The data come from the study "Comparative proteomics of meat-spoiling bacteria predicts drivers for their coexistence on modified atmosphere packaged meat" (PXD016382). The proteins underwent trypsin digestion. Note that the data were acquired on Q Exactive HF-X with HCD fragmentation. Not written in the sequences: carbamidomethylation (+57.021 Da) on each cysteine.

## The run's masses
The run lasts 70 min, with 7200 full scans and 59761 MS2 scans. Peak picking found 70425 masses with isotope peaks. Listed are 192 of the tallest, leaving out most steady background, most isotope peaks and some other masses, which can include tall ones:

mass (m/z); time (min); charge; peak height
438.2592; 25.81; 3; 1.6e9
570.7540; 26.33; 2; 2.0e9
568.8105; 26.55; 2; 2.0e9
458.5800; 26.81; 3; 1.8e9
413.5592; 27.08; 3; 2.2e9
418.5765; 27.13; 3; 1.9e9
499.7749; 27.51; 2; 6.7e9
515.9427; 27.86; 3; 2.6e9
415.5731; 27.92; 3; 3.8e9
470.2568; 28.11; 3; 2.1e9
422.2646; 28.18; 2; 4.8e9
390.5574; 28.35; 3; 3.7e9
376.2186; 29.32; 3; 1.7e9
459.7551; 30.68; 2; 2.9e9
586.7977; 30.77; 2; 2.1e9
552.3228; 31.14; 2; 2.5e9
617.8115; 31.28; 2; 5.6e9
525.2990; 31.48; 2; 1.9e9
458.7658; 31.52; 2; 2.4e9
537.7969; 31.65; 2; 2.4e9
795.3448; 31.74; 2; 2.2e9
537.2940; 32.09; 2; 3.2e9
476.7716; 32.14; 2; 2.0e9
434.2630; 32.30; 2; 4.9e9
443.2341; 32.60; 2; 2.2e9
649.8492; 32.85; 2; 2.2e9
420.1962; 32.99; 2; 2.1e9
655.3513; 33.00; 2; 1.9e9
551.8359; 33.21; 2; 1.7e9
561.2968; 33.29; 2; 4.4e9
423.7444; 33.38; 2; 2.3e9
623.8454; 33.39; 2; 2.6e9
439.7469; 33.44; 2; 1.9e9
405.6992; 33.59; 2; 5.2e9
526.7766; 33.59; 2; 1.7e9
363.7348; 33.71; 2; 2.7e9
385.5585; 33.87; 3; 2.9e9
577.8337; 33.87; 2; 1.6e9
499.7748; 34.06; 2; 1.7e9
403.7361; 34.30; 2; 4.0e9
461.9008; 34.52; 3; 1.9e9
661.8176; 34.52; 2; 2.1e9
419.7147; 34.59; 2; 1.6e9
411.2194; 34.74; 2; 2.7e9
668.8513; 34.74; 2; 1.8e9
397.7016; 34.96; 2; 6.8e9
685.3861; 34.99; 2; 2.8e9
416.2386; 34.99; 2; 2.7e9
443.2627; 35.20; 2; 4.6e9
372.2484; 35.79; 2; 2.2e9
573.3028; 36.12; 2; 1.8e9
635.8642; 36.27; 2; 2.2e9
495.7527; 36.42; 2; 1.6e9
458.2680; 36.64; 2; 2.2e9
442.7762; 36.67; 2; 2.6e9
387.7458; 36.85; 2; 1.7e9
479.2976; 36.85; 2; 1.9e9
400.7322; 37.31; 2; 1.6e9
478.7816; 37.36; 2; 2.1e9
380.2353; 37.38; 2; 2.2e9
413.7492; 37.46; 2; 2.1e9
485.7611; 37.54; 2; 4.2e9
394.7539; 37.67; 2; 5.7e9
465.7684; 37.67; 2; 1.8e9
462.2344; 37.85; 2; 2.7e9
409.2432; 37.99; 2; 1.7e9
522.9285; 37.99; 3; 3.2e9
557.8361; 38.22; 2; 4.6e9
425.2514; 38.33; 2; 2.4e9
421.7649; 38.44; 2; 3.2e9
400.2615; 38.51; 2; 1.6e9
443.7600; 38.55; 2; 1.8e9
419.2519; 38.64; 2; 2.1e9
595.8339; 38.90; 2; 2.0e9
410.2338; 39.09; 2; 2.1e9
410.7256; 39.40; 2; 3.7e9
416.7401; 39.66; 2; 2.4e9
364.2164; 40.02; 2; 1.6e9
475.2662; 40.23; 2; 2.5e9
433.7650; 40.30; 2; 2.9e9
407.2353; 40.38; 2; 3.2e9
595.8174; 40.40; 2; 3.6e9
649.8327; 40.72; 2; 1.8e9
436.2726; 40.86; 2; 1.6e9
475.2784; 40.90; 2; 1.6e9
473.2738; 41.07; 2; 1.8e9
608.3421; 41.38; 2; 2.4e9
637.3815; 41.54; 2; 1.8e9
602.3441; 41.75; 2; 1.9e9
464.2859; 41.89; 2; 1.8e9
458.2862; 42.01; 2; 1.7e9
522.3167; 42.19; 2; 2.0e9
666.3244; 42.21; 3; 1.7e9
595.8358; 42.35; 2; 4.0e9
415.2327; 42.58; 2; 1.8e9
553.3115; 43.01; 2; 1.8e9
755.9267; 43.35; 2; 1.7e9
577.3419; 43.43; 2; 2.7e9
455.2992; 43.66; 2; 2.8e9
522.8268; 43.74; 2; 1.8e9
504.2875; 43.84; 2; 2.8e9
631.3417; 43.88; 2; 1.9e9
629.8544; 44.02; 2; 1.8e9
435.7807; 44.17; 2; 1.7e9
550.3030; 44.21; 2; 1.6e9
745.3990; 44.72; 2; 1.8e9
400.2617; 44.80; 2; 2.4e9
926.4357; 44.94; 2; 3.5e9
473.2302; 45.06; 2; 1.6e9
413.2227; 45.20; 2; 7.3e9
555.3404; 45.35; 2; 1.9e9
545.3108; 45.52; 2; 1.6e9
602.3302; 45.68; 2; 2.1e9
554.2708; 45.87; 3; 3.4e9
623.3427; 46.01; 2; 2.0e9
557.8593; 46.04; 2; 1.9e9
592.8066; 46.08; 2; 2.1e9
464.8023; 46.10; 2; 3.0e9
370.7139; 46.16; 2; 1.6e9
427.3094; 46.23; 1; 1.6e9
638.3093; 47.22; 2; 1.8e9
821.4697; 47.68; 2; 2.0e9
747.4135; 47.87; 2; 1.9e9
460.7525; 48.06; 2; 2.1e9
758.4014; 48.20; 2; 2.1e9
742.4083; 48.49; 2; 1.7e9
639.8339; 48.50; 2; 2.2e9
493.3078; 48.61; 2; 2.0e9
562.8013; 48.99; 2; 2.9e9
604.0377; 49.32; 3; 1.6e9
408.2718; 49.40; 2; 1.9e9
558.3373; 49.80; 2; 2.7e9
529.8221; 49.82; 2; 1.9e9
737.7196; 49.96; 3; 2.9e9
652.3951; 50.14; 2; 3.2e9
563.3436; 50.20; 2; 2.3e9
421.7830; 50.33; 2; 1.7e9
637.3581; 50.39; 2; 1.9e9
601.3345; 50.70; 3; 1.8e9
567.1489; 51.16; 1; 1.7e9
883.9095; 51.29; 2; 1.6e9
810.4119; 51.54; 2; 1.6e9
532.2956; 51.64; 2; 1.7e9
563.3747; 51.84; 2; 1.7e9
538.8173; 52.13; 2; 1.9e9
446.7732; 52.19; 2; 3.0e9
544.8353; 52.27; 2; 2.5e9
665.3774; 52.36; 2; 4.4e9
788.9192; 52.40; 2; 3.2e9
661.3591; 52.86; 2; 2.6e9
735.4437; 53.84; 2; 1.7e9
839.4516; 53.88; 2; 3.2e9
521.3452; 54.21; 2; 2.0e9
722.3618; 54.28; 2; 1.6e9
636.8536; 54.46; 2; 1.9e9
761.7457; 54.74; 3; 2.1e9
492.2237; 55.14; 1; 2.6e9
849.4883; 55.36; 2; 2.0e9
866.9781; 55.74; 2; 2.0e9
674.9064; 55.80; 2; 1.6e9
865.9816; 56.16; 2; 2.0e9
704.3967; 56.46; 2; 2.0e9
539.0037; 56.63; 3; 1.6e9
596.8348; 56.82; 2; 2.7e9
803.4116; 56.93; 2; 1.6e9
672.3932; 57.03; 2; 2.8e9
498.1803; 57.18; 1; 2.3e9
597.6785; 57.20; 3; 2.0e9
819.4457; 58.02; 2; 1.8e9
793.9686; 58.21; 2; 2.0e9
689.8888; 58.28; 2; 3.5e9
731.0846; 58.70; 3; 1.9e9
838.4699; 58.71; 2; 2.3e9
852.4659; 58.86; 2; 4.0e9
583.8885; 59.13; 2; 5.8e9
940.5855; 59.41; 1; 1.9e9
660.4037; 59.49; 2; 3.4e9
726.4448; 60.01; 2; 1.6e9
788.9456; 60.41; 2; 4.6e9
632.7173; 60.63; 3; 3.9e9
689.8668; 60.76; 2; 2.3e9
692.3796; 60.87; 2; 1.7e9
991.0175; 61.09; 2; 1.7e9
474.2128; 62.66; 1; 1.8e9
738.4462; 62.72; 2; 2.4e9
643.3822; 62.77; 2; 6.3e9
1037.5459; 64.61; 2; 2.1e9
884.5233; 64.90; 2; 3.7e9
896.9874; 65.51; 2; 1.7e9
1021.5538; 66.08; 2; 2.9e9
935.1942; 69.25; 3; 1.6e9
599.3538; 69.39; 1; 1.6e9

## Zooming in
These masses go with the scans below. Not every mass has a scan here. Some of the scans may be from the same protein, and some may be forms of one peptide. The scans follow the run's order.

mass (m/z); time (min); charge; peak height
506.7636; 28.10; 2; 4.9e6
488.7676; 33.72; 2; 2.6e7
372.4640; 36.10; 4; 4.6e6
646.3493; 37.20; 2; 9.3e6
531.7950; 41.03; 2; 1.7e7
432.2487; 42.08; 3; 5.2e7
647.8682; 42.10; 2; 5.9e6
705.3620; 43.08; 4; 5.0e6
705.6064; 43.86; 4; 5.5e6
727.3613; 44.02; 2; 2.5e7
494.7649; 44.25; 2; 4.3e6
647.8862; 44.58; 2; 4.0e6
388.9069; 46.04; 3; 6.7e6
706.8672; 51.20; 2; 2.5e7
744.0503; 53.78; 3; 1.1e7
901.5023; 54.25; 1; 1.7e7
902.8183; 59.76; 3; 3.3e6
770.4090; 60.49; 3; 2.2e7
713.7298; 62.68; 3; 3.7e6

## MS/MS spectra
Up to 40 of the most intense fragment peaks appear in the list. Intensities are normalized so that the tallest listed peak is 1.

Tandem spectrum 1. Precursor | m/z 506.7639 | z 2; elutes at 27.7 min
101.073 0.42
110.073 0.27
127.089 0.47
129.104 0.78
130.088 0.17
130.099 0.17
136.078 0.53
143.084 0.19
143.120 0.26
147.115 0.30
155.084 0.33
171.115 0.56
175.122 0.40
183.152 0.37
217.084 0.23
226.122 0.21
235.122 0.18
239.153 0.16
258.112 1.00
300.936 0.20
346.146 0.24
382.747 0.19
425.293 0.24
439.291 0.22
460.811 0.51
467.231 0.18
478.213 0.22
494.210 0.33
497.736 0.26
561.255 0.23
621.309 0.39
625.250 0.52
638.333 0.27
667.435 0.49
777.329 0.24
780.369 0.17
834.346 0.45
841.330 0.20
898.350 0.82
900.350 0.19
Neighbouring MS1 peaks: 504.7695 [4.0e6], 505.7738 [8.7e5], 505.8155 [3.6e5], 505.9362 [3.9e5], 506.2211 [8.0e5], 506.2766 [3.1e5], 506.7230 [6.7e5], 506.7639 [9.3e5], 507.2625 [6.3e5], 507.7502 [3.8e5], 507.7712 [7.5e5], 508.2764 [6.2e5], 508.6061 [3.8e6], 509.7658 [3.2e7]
First choice: no confident match

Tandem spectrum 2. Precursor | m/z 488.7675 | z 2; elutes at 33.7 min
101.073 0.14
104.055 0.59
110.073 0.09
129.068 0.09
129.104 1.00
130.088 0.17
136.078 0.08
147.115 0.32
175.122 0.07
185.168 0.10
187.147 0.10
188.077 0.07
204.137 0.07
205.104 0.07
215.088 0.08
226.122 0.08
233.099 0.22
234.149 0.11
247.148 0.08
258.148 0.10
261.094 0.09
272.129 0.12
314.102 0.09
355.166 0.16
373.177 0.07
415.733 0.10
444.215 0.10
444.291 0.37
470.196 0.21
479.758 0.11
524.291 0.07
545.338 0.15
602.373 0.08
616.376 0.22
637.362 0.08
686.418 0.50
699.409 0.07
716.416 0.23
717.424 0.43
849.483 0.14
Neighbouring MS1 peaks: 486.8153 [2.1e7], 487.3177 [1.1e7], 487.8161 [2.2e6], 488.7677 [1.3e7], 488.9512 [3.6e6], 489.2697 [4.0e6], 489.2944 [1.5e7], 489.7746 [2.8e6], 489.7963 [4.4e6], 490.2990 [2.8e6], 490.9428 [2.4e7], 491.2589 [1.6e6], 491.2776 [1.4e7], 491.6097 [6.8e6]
First choice: GAMTATPLSK
Match confidence: 0.99
Protein: Phosphate acyltransferase (plsX, A0A1D2LY31)
Peak annotations: y1 (147.115), y2 (234.149), y4 (444.291), y5 (545.338), y6 (616.376), y7 (717.424), b2 (129.068), y1-18 (129.104), y1-17 (130.088), y7-18 (699.409), y8-18^2 (415.733), a2 (101.073), p-18^2 (479.758), imm(M) (104.055)

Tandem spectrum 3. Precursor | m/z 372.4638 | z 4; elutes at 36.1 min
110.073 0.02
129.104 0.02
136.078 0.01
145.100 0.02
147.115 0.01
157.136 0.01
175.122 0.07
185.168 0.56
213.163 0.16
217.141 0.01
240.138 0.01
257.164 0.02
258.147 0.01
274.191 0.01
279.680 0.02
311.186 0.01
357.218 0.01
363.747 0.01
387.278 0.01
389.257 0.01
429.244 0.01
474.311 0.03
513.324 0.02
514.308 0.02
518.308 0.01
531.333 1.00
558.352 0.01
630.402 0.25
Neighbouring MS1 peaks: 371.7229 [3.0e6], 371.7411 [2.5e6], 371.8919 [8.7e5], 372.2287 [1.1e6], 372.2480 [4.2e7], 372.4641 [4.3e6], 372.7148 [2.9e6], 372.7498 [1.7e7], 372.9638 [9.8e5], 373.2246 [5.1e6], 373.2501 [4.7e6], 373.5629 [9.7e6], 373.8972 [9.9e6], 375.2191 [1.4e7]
First choice: TAAAHPIHDALTLR
Match confidence: 0.60
Protein: Oxidoreductase (CNY62_09315, A0A1D2LFT8), if the peptide is right
Peak annotations: y1 (175.122), y3 (389.257), y9^2 (518.308), a2 (145.100), imm(H) (110.073)

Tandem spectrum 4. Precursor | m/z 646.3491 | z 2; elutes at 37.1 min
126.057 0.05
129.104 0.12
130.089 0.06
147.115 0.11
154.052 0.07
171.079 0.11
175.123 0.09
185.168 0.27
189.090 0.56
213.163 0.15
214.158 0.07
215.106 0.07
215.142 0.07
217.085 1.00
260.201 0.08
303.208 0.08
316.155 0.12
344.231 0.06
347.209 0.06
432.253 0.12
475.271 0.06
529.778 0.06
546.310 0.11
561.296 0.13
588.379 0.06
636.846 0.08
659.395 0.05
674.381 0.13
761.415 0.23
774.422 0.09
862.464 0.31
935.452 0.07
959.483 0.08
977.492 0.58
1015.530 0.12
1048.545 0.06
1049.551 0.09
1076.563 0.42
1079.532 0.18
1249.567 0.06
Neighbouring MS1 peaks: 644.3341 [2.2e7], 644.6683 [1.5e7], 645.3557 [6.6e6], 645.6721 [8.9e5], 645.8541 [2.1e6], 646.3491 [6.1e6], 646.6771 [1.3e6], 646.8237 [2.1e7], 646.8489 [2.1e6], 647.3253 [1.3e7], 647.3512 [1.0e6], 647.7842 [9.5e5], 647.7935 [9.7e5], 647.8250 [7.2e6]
First choice: IVTGM[+15.9949]DLAQATR
Match confidence: 0.95
Protein: Divalent metal cation transporter MntH (mntH, A0A1D2KA37)
Peak annotations: y1 (175.123), y3 (347.209), y4 (475.271), y5 (546.310), y6 (659.395), y7 (774.422), y10 (1079.532), b2 (213.163), y10-64 (1015.530), a2 (185.168)

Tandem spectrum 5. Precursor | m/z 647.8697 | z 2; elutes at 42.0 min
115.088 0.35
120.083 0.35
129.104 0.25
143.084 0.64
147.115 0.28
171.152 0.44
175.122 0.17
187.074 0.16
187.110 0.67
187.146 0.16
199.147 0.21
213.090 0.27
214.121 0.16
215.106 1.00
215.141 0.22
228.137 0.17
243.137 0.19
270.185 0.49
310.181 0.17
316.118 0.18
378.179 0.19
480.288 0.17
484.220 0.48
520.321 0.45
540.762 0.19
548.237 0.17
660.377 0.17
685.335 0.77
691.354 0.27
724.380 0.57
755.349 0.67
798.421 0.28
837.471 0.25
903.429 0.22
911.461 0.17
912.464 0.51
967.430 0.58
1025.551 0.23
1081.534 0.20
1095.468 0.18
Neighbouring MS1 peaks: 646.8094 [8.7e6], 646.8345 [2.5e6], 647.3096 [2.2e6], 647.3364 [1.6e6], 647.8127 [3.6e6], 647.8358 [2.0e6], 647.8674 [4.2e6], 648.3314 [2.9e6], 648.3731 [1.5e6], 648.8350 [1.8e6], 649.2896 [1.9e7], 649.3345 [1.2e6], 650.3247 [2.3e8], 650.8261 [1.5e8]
First choice: VGLLNIGTEHNK
Match confidence: 0.90
Protein: Phosphate acyltransferase (plsX, A0A1D2LY31)
Peak annotations: y1 (147.115), y6 (685.335), y7 (798.421), y8 (912.464), y9 (1025.551), b3 (270.185), b5-17 (480.288), a2 (129.104)
Further peaks fit a co-eluting peptide: AAADELGM[+15.9949]PLYK, charge 2, m/z 647.83; its peaks: b2 (143.084), b3 (214.121), y2 (310.181), y4 (520.321), y6 (724.380), y7 (837.471), y9 (1081.534)

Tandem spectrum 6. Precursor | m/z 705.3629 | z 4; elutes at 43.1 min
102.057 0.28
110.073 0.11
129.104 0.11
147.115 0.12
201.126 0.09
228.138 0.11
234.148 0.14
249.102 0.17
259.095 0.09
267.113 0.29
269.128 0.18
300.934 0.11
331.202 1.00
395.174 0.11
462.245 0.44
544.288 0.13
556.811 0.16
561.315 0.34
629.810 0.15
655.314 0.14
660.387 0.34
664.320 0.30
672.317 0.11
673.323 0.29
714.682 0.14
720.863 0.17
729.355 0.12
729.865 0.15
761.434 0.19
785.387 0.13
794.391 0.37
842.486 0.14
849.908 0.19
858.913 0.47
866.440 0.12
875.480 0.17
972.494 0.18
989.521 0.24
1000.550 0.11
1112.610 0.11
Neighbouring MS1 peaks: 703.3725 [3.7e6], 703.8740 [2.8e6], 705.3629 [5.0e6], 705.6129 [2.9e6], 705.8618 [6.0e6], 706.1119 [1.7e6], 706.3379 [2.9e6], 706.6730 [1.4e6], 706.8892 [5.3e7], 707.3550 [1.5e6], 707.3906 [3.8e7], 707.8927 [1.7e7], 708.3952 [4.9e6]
First choice: EHQSVVQHANGASLEEINNTVVMPSK
Match confidence: 0.99
Protein: Divalent metal cation transporter MntH (mntH, A0A1D2KA37)
Peak annotations: y1 (147.115), y2 (234.148), y3 (331.202), y4 (462.245), y5 (561.315), y6 (660.387), y7 (761.434), y8 (875.480), y9 (989.521), b2 (267.113), b3 (395.174), b12^2 (629.810), b13^2 (673.323), b14^2 (729.865), b15^2 (794.391), b16^2 (858.913), y1-18 (129.104), y5-17 (544.288), y9-17 (972.494), b2-18 (249.102), b13-18^2 (664.320), b14-18^2 (720.863), b15-18^2 (785.387), b16-18^2 (849.908), a1 (102.057), internal SL (201.126), internal VQ (228.138), internal EE (259.095), imm(H) (110.073)

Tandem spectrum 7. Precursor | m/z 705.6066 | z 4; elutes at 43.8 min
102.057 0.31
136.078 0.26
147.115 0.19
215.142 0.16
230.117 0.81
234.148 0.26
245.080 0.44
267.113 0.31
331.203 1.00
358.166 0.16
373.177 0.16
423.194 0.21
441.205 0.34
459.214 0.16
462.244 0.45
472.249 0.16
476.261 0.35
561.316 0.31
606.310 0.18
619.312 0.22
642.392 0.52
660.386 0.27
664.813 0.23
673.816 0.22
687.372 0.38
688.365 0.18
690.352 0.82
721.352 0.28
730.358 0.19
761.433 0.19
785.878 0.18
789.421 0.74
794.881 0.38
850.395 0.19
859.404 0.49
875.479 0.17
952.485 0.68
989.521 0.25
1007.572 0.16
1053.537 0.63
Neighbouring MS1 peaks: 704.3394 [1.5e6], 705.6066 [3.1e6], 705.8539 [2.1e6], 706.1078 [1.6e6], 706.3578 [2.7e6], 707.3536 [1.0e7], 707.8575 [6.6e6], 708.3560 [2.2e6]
Compared with scan 6, the neutral mass is about 0.97 Da heavier. Recurring here: scan 6's y2, y3, y4, y5, y6, y7, y8 and y9. Shifted by that mass, divided by the ion's charge: that scan's b13^2 to 673.816, b14^2 to 730.358, b15^2 to 794.881, b16^2 to 859.404.
First choice: EHQSVVQHAN[+0.9840]GASLEEINNTVVMPSK
Match confidence: 0.90
Protein: Divalent metal cation transporter MntH (mntH, A0A1D2KA37)
Peak annotations: y1 (147.115), y2 (234.148), y3 (331.203), y4 (462.244), y5 (561.316), y6 (660.386), y7 (761.433), y8 (875.479), y9 (989.521), b2 (267.113), b13^2 (673.816), b14^2 (730.358), b15^2 (794.881), b16^2 (859.404), b13-18^2 (664.813), b14-18^2 (721.352), b15-18^2 (785.878), b16-18^2 (850.395), a1 (102.057), internal SLEE (459.214)

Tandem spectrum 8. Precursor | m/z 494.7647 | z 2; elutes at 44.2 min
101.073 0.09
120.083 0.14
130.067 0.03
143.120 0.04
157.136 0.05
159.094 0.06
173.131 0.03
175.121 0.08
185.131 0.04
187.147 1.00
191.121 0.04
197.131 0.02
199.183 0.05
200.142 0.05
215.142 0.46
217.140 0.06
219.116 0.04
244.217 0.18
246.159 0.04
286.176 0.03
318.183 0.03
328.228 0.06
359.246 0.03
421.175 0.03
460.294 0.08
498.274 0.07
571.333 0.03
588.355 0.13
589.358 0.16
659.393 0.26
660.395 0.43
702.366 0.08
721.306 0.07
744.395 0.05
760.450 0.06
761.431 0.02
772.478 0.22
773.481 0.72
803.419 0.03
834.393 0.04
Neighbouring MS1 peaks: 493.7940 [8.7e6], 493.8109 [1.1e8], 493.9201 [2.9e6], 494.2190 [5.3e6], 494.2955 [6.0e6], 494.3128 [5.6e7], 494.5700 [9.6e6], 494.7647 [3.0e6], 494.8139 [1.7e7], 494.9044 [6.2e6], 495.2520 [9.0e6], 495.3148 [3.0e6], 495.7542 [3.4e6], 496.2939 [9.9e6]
First choice: MLMNLNPR
Match confidence: 0.25
Protein: Oxidoreductase (CNY62_09315, A0A1D2LFT8), if the peptide is right
Peak annotations: y1 (175.121), y6 (744.395), a2 (217.140)

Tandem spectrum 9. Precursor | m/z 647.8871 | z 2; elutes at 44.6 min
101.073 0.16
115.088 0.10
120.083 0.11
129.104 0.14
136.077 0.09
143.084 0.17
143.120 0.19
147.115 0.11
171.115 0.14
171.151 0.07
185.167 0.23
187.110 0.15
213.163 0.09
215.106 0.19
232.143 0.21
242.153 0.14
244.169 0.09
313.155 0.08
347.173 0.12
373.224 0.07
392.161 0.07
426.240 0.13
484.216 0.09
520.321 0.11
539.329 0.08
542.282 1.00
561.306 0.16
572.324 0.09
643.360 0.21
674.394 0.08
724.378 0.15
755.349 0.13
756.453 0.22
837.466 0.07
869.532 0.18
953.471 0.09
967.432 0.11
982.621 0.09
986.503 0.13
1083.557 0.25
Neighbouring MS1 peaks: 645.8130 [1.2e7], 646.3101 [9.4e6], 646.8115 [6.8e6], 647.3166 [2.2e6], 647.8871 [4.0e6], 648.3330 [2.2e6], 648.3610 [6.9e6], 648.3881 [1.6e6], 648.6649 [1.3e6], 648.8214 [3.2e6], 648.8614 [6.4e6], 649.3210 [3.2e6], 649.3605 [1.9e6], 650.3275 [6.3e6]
First choice: SPQLLIAAQPTR
Match confidence: 0.99
Protein: Guanosine ABC transporter (ATP-binding protein) (nupO, A0A2X0PZL5)
Peak annotations: y3 (373.224), y5 (572.324), y6 (643.360), y7 (756.453), y8 (869.532), y9 (982.621), b3 (313.155), b4 (426.240), b5 (539.329), imm(Q) (101.073)

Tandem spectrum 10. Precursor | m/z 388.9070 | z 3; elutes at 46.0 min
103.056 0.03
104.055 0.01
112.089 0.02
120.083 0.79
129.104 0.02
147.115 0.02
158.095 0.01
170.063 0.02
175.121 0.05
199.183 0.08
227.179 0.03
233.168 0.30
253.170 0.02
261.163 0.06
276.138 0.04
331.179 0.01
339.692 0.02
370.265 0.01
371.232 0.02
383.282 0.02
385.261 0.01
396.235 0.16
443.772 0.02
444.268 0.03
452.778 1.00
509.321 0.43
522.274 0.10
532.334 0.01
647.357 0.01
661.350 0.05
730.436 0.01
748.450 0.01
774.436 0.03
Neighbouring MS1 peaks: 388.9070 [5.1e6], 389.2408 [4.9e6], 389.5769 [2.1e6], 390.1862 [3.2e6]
First choice: FLLIRPYSR
Match confidence: 0.99
Protein: ABC transporter permease (BTBSAS_10017, A0A1D2LYV4)
Peak annotations: y1 (175.121), y4 (522.274), y5^2 (339.692), y6^2 (396.235), y7^2 (452.778), y8^2 (509.321), b2 (261.163), y1-17 (158.095), y5-17 (661.350), y5-17^2 (331.179), y6-17 (774.436), y7-18^2 (443.772), y7-17^2 (444.268), a2 (233.168), internal LL-28 (199.183), internal LL (227.179), internal LIR (383.282), imm(R-17) (112.089), imm(F) (120.083)

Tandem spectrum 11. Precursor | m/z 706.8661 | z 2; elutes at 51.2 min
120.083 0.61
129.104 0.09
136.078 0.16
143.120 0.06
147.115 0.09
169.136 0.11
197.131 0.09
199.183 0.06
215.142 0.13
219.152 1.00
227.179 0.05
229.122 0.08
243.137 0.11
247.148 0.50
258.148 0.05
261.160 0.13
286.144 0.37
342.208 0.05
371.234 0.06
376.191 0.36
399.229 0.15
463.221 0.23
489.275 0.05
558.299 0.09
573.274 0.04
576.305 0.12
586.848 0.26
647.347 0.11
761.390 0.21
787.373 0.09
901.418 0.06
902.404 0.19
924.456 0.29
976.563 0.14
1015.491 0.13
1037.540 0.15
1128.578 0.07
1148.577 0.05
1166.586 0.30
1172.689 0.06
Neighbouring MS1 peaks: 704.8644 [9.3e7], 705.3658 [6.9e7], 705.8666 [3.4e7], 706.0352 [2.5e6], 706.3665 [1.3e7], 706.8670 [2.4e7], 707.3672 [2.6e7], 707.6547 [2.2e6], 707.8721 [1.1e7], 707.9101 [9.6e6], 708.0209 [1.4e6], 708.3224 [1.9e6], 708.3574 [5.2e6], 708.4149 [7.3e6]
First choice: FVELYNALSDNK
Match confidence: 0.99
Protein: Divalent metal cation transporter MntH (mntH, A0A1D2KA37)
Peak annotations: y1 (147.115), y2 (261.160), y4 (463.221), y5 (576.305), y6 (647.347), y7 (761.390), y8 (924.456), y10 (1166.586), b2 (247.148), b3 (376.191), b4 (489.275), b9 (1037.540), y1-18 (129.104), y5-18 (558.299), y10-18 (1148.577), a2 (219.152), internal EL-28 (215.142), internal VE (229.122), internal EL (243.137), internal VEL (342.208), imm(F) (120.083), imm(Y) (136.078)

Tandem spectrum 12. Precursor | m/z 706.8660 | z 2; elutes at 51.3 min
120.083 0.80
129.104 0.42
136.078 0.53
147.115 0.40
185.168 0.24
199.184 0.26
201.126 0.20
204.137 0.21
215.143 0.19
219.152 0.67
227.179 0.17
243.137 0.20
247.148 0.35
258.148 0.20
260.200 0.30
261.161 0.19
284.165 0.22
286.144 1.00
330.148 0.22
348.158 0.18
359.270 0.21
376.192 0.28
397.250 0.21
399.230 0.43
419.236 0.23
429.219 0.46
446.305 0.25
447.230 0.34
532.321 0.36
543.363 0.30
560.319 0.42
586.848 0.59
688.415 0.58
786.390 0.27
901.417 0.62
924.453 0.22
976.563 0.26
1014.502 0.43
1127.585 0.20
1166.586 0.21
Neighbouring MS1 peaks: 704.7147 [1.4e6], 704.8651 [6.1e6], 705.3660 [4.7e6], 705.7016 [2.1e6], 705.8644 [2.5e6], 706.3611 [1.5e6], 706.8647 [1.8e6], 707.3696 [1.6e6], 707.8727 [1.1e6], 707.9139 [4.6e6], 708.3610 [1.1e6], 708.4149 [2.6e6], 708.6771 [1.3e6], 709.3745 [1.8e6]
First choice: GDILIDGGNTFYK
Match confidence: 0.90
Protein: 6-phosphogluconate dehydrogenase, decarboxylating (gndA, A0A1D2LDY5)
Peak annotations: y1 (147.115), y7 (786.390), y8 (901.417), y9 (1014.502), y10 (1127.585), b3 (286.144), b4 (399.230), y1-18 (129.104), a3 (258.148), internal GGNT (330.148), imm(F) (120.083), imm(Y) (136.078)

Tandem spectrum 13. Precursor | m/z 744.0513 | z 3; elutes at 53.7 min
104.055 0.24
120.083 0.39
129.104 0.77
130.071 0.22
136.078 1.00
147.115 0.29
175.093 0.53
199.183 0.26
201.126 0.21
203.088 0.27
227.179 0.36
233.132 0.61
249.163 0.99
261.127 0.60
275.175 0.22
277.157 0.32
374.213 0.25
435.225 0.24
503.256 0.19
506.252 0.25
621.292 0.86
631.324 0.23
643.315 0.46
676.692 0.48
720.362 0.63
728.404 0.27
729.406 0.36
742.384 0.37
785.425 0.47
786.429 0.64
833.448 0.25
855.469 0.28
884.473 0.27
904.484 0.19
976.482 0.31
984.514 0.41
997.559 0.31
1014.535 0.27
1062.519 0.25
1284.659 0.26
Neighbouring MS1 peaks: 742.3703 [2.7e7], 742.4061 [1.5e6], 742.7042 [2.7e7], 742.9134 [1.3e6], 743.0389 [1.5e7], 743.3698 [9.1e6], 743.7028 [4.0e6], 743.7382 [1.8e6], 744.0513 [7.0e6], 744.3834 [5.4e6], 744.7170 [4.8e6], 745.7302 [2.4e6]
First choice: MAPYLEQLSNVEIVHTEEK
Match confidence: 0.99
Protein: Phosphate acyltransferase (plsX, A0A1D2LY31)
Peak annotations: y1 (147.115), y4 (506.252), y5 (643.315), y6 (742.384), y7 (855.469), y8 (984.514), y11 (1284.659), y15^2 (884.473), y17^2 (1014.535), y17^3 (676.692), b2 (203.088), y1-18 (129.104), y2-17^2 (130.071), a2 (175.093), internal PYL (374.213), internal PYLE (503.256), imm(M) (104.055), imm(Y) (136.078)
Further peaks fit a co-eluting peptide: GVSFELYKGETLAIVGESGSGK, charge 3, m/z 743.40; its peaks: y5 (435.225), y7 (621.292), y8 (720.362), y9 (833.448), y10 (904.484)

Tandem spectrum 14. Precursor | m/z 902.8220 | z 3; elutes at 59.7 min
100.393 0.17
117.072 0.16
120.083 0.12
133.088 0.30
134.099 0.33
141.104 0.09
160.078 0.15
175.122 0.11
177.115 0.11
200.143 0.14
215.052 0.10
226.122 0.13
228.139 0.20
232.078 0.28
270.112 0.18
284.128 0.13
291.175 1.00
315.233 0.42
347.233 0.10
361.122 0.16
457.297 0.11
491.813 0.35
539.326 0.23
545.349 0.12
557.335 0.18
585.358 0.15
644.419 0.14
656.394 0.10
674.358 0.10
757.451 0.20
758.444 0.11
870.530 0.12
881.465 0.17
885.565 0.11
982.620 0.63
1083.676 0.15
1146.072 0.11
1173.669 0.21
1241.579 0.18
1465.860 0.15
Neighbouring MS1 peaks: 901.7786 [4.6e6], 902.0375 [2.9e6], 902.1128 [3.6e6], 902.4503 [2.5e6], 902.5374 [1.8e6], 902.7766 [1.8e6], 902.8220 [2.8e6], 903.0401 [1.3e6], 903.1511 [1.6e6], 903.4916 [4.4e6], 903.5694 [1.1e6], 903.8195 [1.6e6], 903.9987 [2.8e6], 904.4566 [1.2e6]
First choice: ACEPGESIHFLPGEVTPQLVVSAIR
Match confidence: 0.90
Protein: Oxidoreductase (CNY62_09315, A0A1D2LFT8)
Peak annotations: y1 (175.122), y5 (545.349), y6 (644.419), y8 (885.565), y9 (982.620), y9^2 (491.813), y10 (1083.676), y12^2 (656.394), y14 (1465.860), y22^2 (1173.669), b2 (232.078), b3 (361.122), b11 (1241.579), internal EPG (284.128), imm(F) (120.083)

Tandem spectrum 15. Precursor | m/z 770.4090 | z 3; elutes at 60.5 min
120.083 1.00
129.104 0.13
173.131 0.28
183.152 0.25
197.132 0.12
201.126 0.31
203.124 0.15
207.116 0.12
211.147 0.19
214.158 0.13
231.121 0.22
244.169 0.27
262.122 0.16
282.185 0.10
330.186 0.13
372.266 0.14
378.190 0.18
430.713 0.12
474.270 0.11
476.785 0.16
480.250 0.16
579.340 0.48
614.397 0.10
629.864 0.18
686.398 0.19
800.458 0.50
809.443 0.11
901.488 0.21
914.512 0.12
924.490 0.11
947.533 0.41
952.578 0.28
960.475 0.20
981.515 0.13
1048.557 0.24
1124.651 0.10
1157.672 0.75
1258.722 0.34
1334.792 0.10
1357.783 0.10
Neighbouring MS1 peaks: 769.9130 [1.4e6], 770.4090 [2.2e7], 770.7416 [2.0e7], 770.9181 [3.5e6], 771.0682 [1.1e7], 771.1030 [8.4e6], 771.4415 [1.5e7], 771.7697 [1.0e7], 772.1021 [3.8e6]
First choice: LSFNTEEMVTPLFGELEKPK
Match confidence: 0.99
Protein: Glyoxalase (BTBSAS_50137, A0A1D2KG62)
Peak annotations: y2 (244.169), y3 (372.266), y5 (614.397), y7 (800.458), y8 (947.533), y8^2 (474.270), y10 (1157.672), y10^2 (579.340), y11 (1258.722), y11^2 (629.864), y12 (1357.783), y14^2 (809.443), y16^2 (924.490), y17^2 (981.515), b2 (201.126), y1-18 (129.104), b3-18 (330.186), a2 (173.131), internal PL-28 (183.152), internal PL (211.147), internal FN (262.122), imm(F) (120.083)
Further peaks fit a co-eluting peptide: VMFLFTNPTDVVR, charge 2, m/z 769.92; its peaks: b2 (231.121), b3 (378.190), y6 (686.398), y8 (901.488), y9 (1048.557)

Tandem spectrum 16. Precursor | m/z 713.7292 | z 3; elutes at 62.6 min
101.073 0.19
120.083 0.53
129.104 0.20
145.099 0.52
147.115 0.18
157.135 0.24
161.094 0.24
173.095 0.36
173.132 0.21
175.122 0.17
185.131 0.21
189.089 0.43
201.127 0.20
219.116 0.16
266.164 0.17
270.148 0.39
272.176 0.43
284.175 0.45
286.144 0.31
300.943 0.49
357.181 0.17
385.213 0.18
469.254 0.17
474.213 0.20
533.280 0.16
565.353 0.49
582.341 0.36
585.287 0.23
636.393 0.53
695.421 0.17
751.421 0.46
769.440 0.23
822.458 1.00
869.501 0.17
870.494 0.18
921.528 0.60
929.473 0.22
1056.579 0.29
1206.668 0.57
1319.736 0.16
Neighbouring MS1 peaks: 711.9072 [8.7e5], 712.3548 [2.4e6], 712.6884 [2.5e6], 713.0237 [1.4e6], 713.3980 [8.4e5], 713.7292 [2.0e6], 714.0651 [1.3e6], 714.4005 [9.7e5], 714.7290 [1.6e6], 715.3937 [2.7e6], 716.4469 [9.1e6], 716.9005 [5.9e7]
First choice: unassigned

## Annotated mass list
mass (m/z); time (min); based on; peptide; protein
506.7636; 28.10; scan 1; no label; -
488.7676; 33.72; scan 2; GAMTATPLSK; plsX
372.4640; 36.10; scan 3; TAAAHPIHDALTLR (uncertain); Oxidoreductase (A0A1D2LFT8), if the peptide is right
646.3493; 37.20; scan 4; IVTGM[+15.9949]DLAQATR; mntH
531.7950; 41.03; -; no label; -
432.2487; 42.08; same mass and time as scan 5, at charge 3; VGLLNIGTEHNK; plsX
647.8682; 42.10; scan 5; VGLLNIGTEHNK; plsX
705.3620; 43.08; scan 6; EHQSVVQHANGASLEEINNTVVMPSK; mntH
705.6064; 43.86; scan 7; EHQSVVQHAN[+0.9840]GASLEEINNTVVMPSK; mntH
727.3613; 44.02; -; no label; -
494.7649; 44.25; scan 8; MLMNLNPR (only a guess); Oxidoreductase (A0A1D2LFT8), if the peptide is right
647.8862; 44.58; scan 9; SPQLLIAAQPTR; nupO
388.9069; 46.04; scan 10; FLLIRPYSR; ABC transporter permease (A0A1D2LYV4)
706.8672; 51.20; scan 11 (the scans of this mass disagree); FVELYNALSDNK; mntH
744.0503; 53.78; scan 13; MAPYLEQLSNVEIVHTEEK; plsX
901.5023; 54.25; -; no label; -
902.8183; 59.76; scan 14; ACEPGESIHFLPGEVTPQLVVSAIR; Oxidoreductase (A0A1D2LFT8)
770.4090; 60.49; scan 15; LSFNTEEMVTPLFGELEKPK; Glyoxalase (A0A1D2KG62)
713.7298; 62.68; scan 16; no label; -

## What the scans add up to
- Scans 2, 5 and 13: 3 peptides of Phosphate acyltransferase (plsX, A0A1D2LY31). These scans cover residues 42-60, 172-183 and 247-256 of its 336 residues.
- Scans 4, 6, 7 and 11: 3 peptides of Divalent metal cation transporter MntH (mntH, A0A1D2KA37). These scans cover residues 9-34, 98-109 and 300-311 of its 452 residues.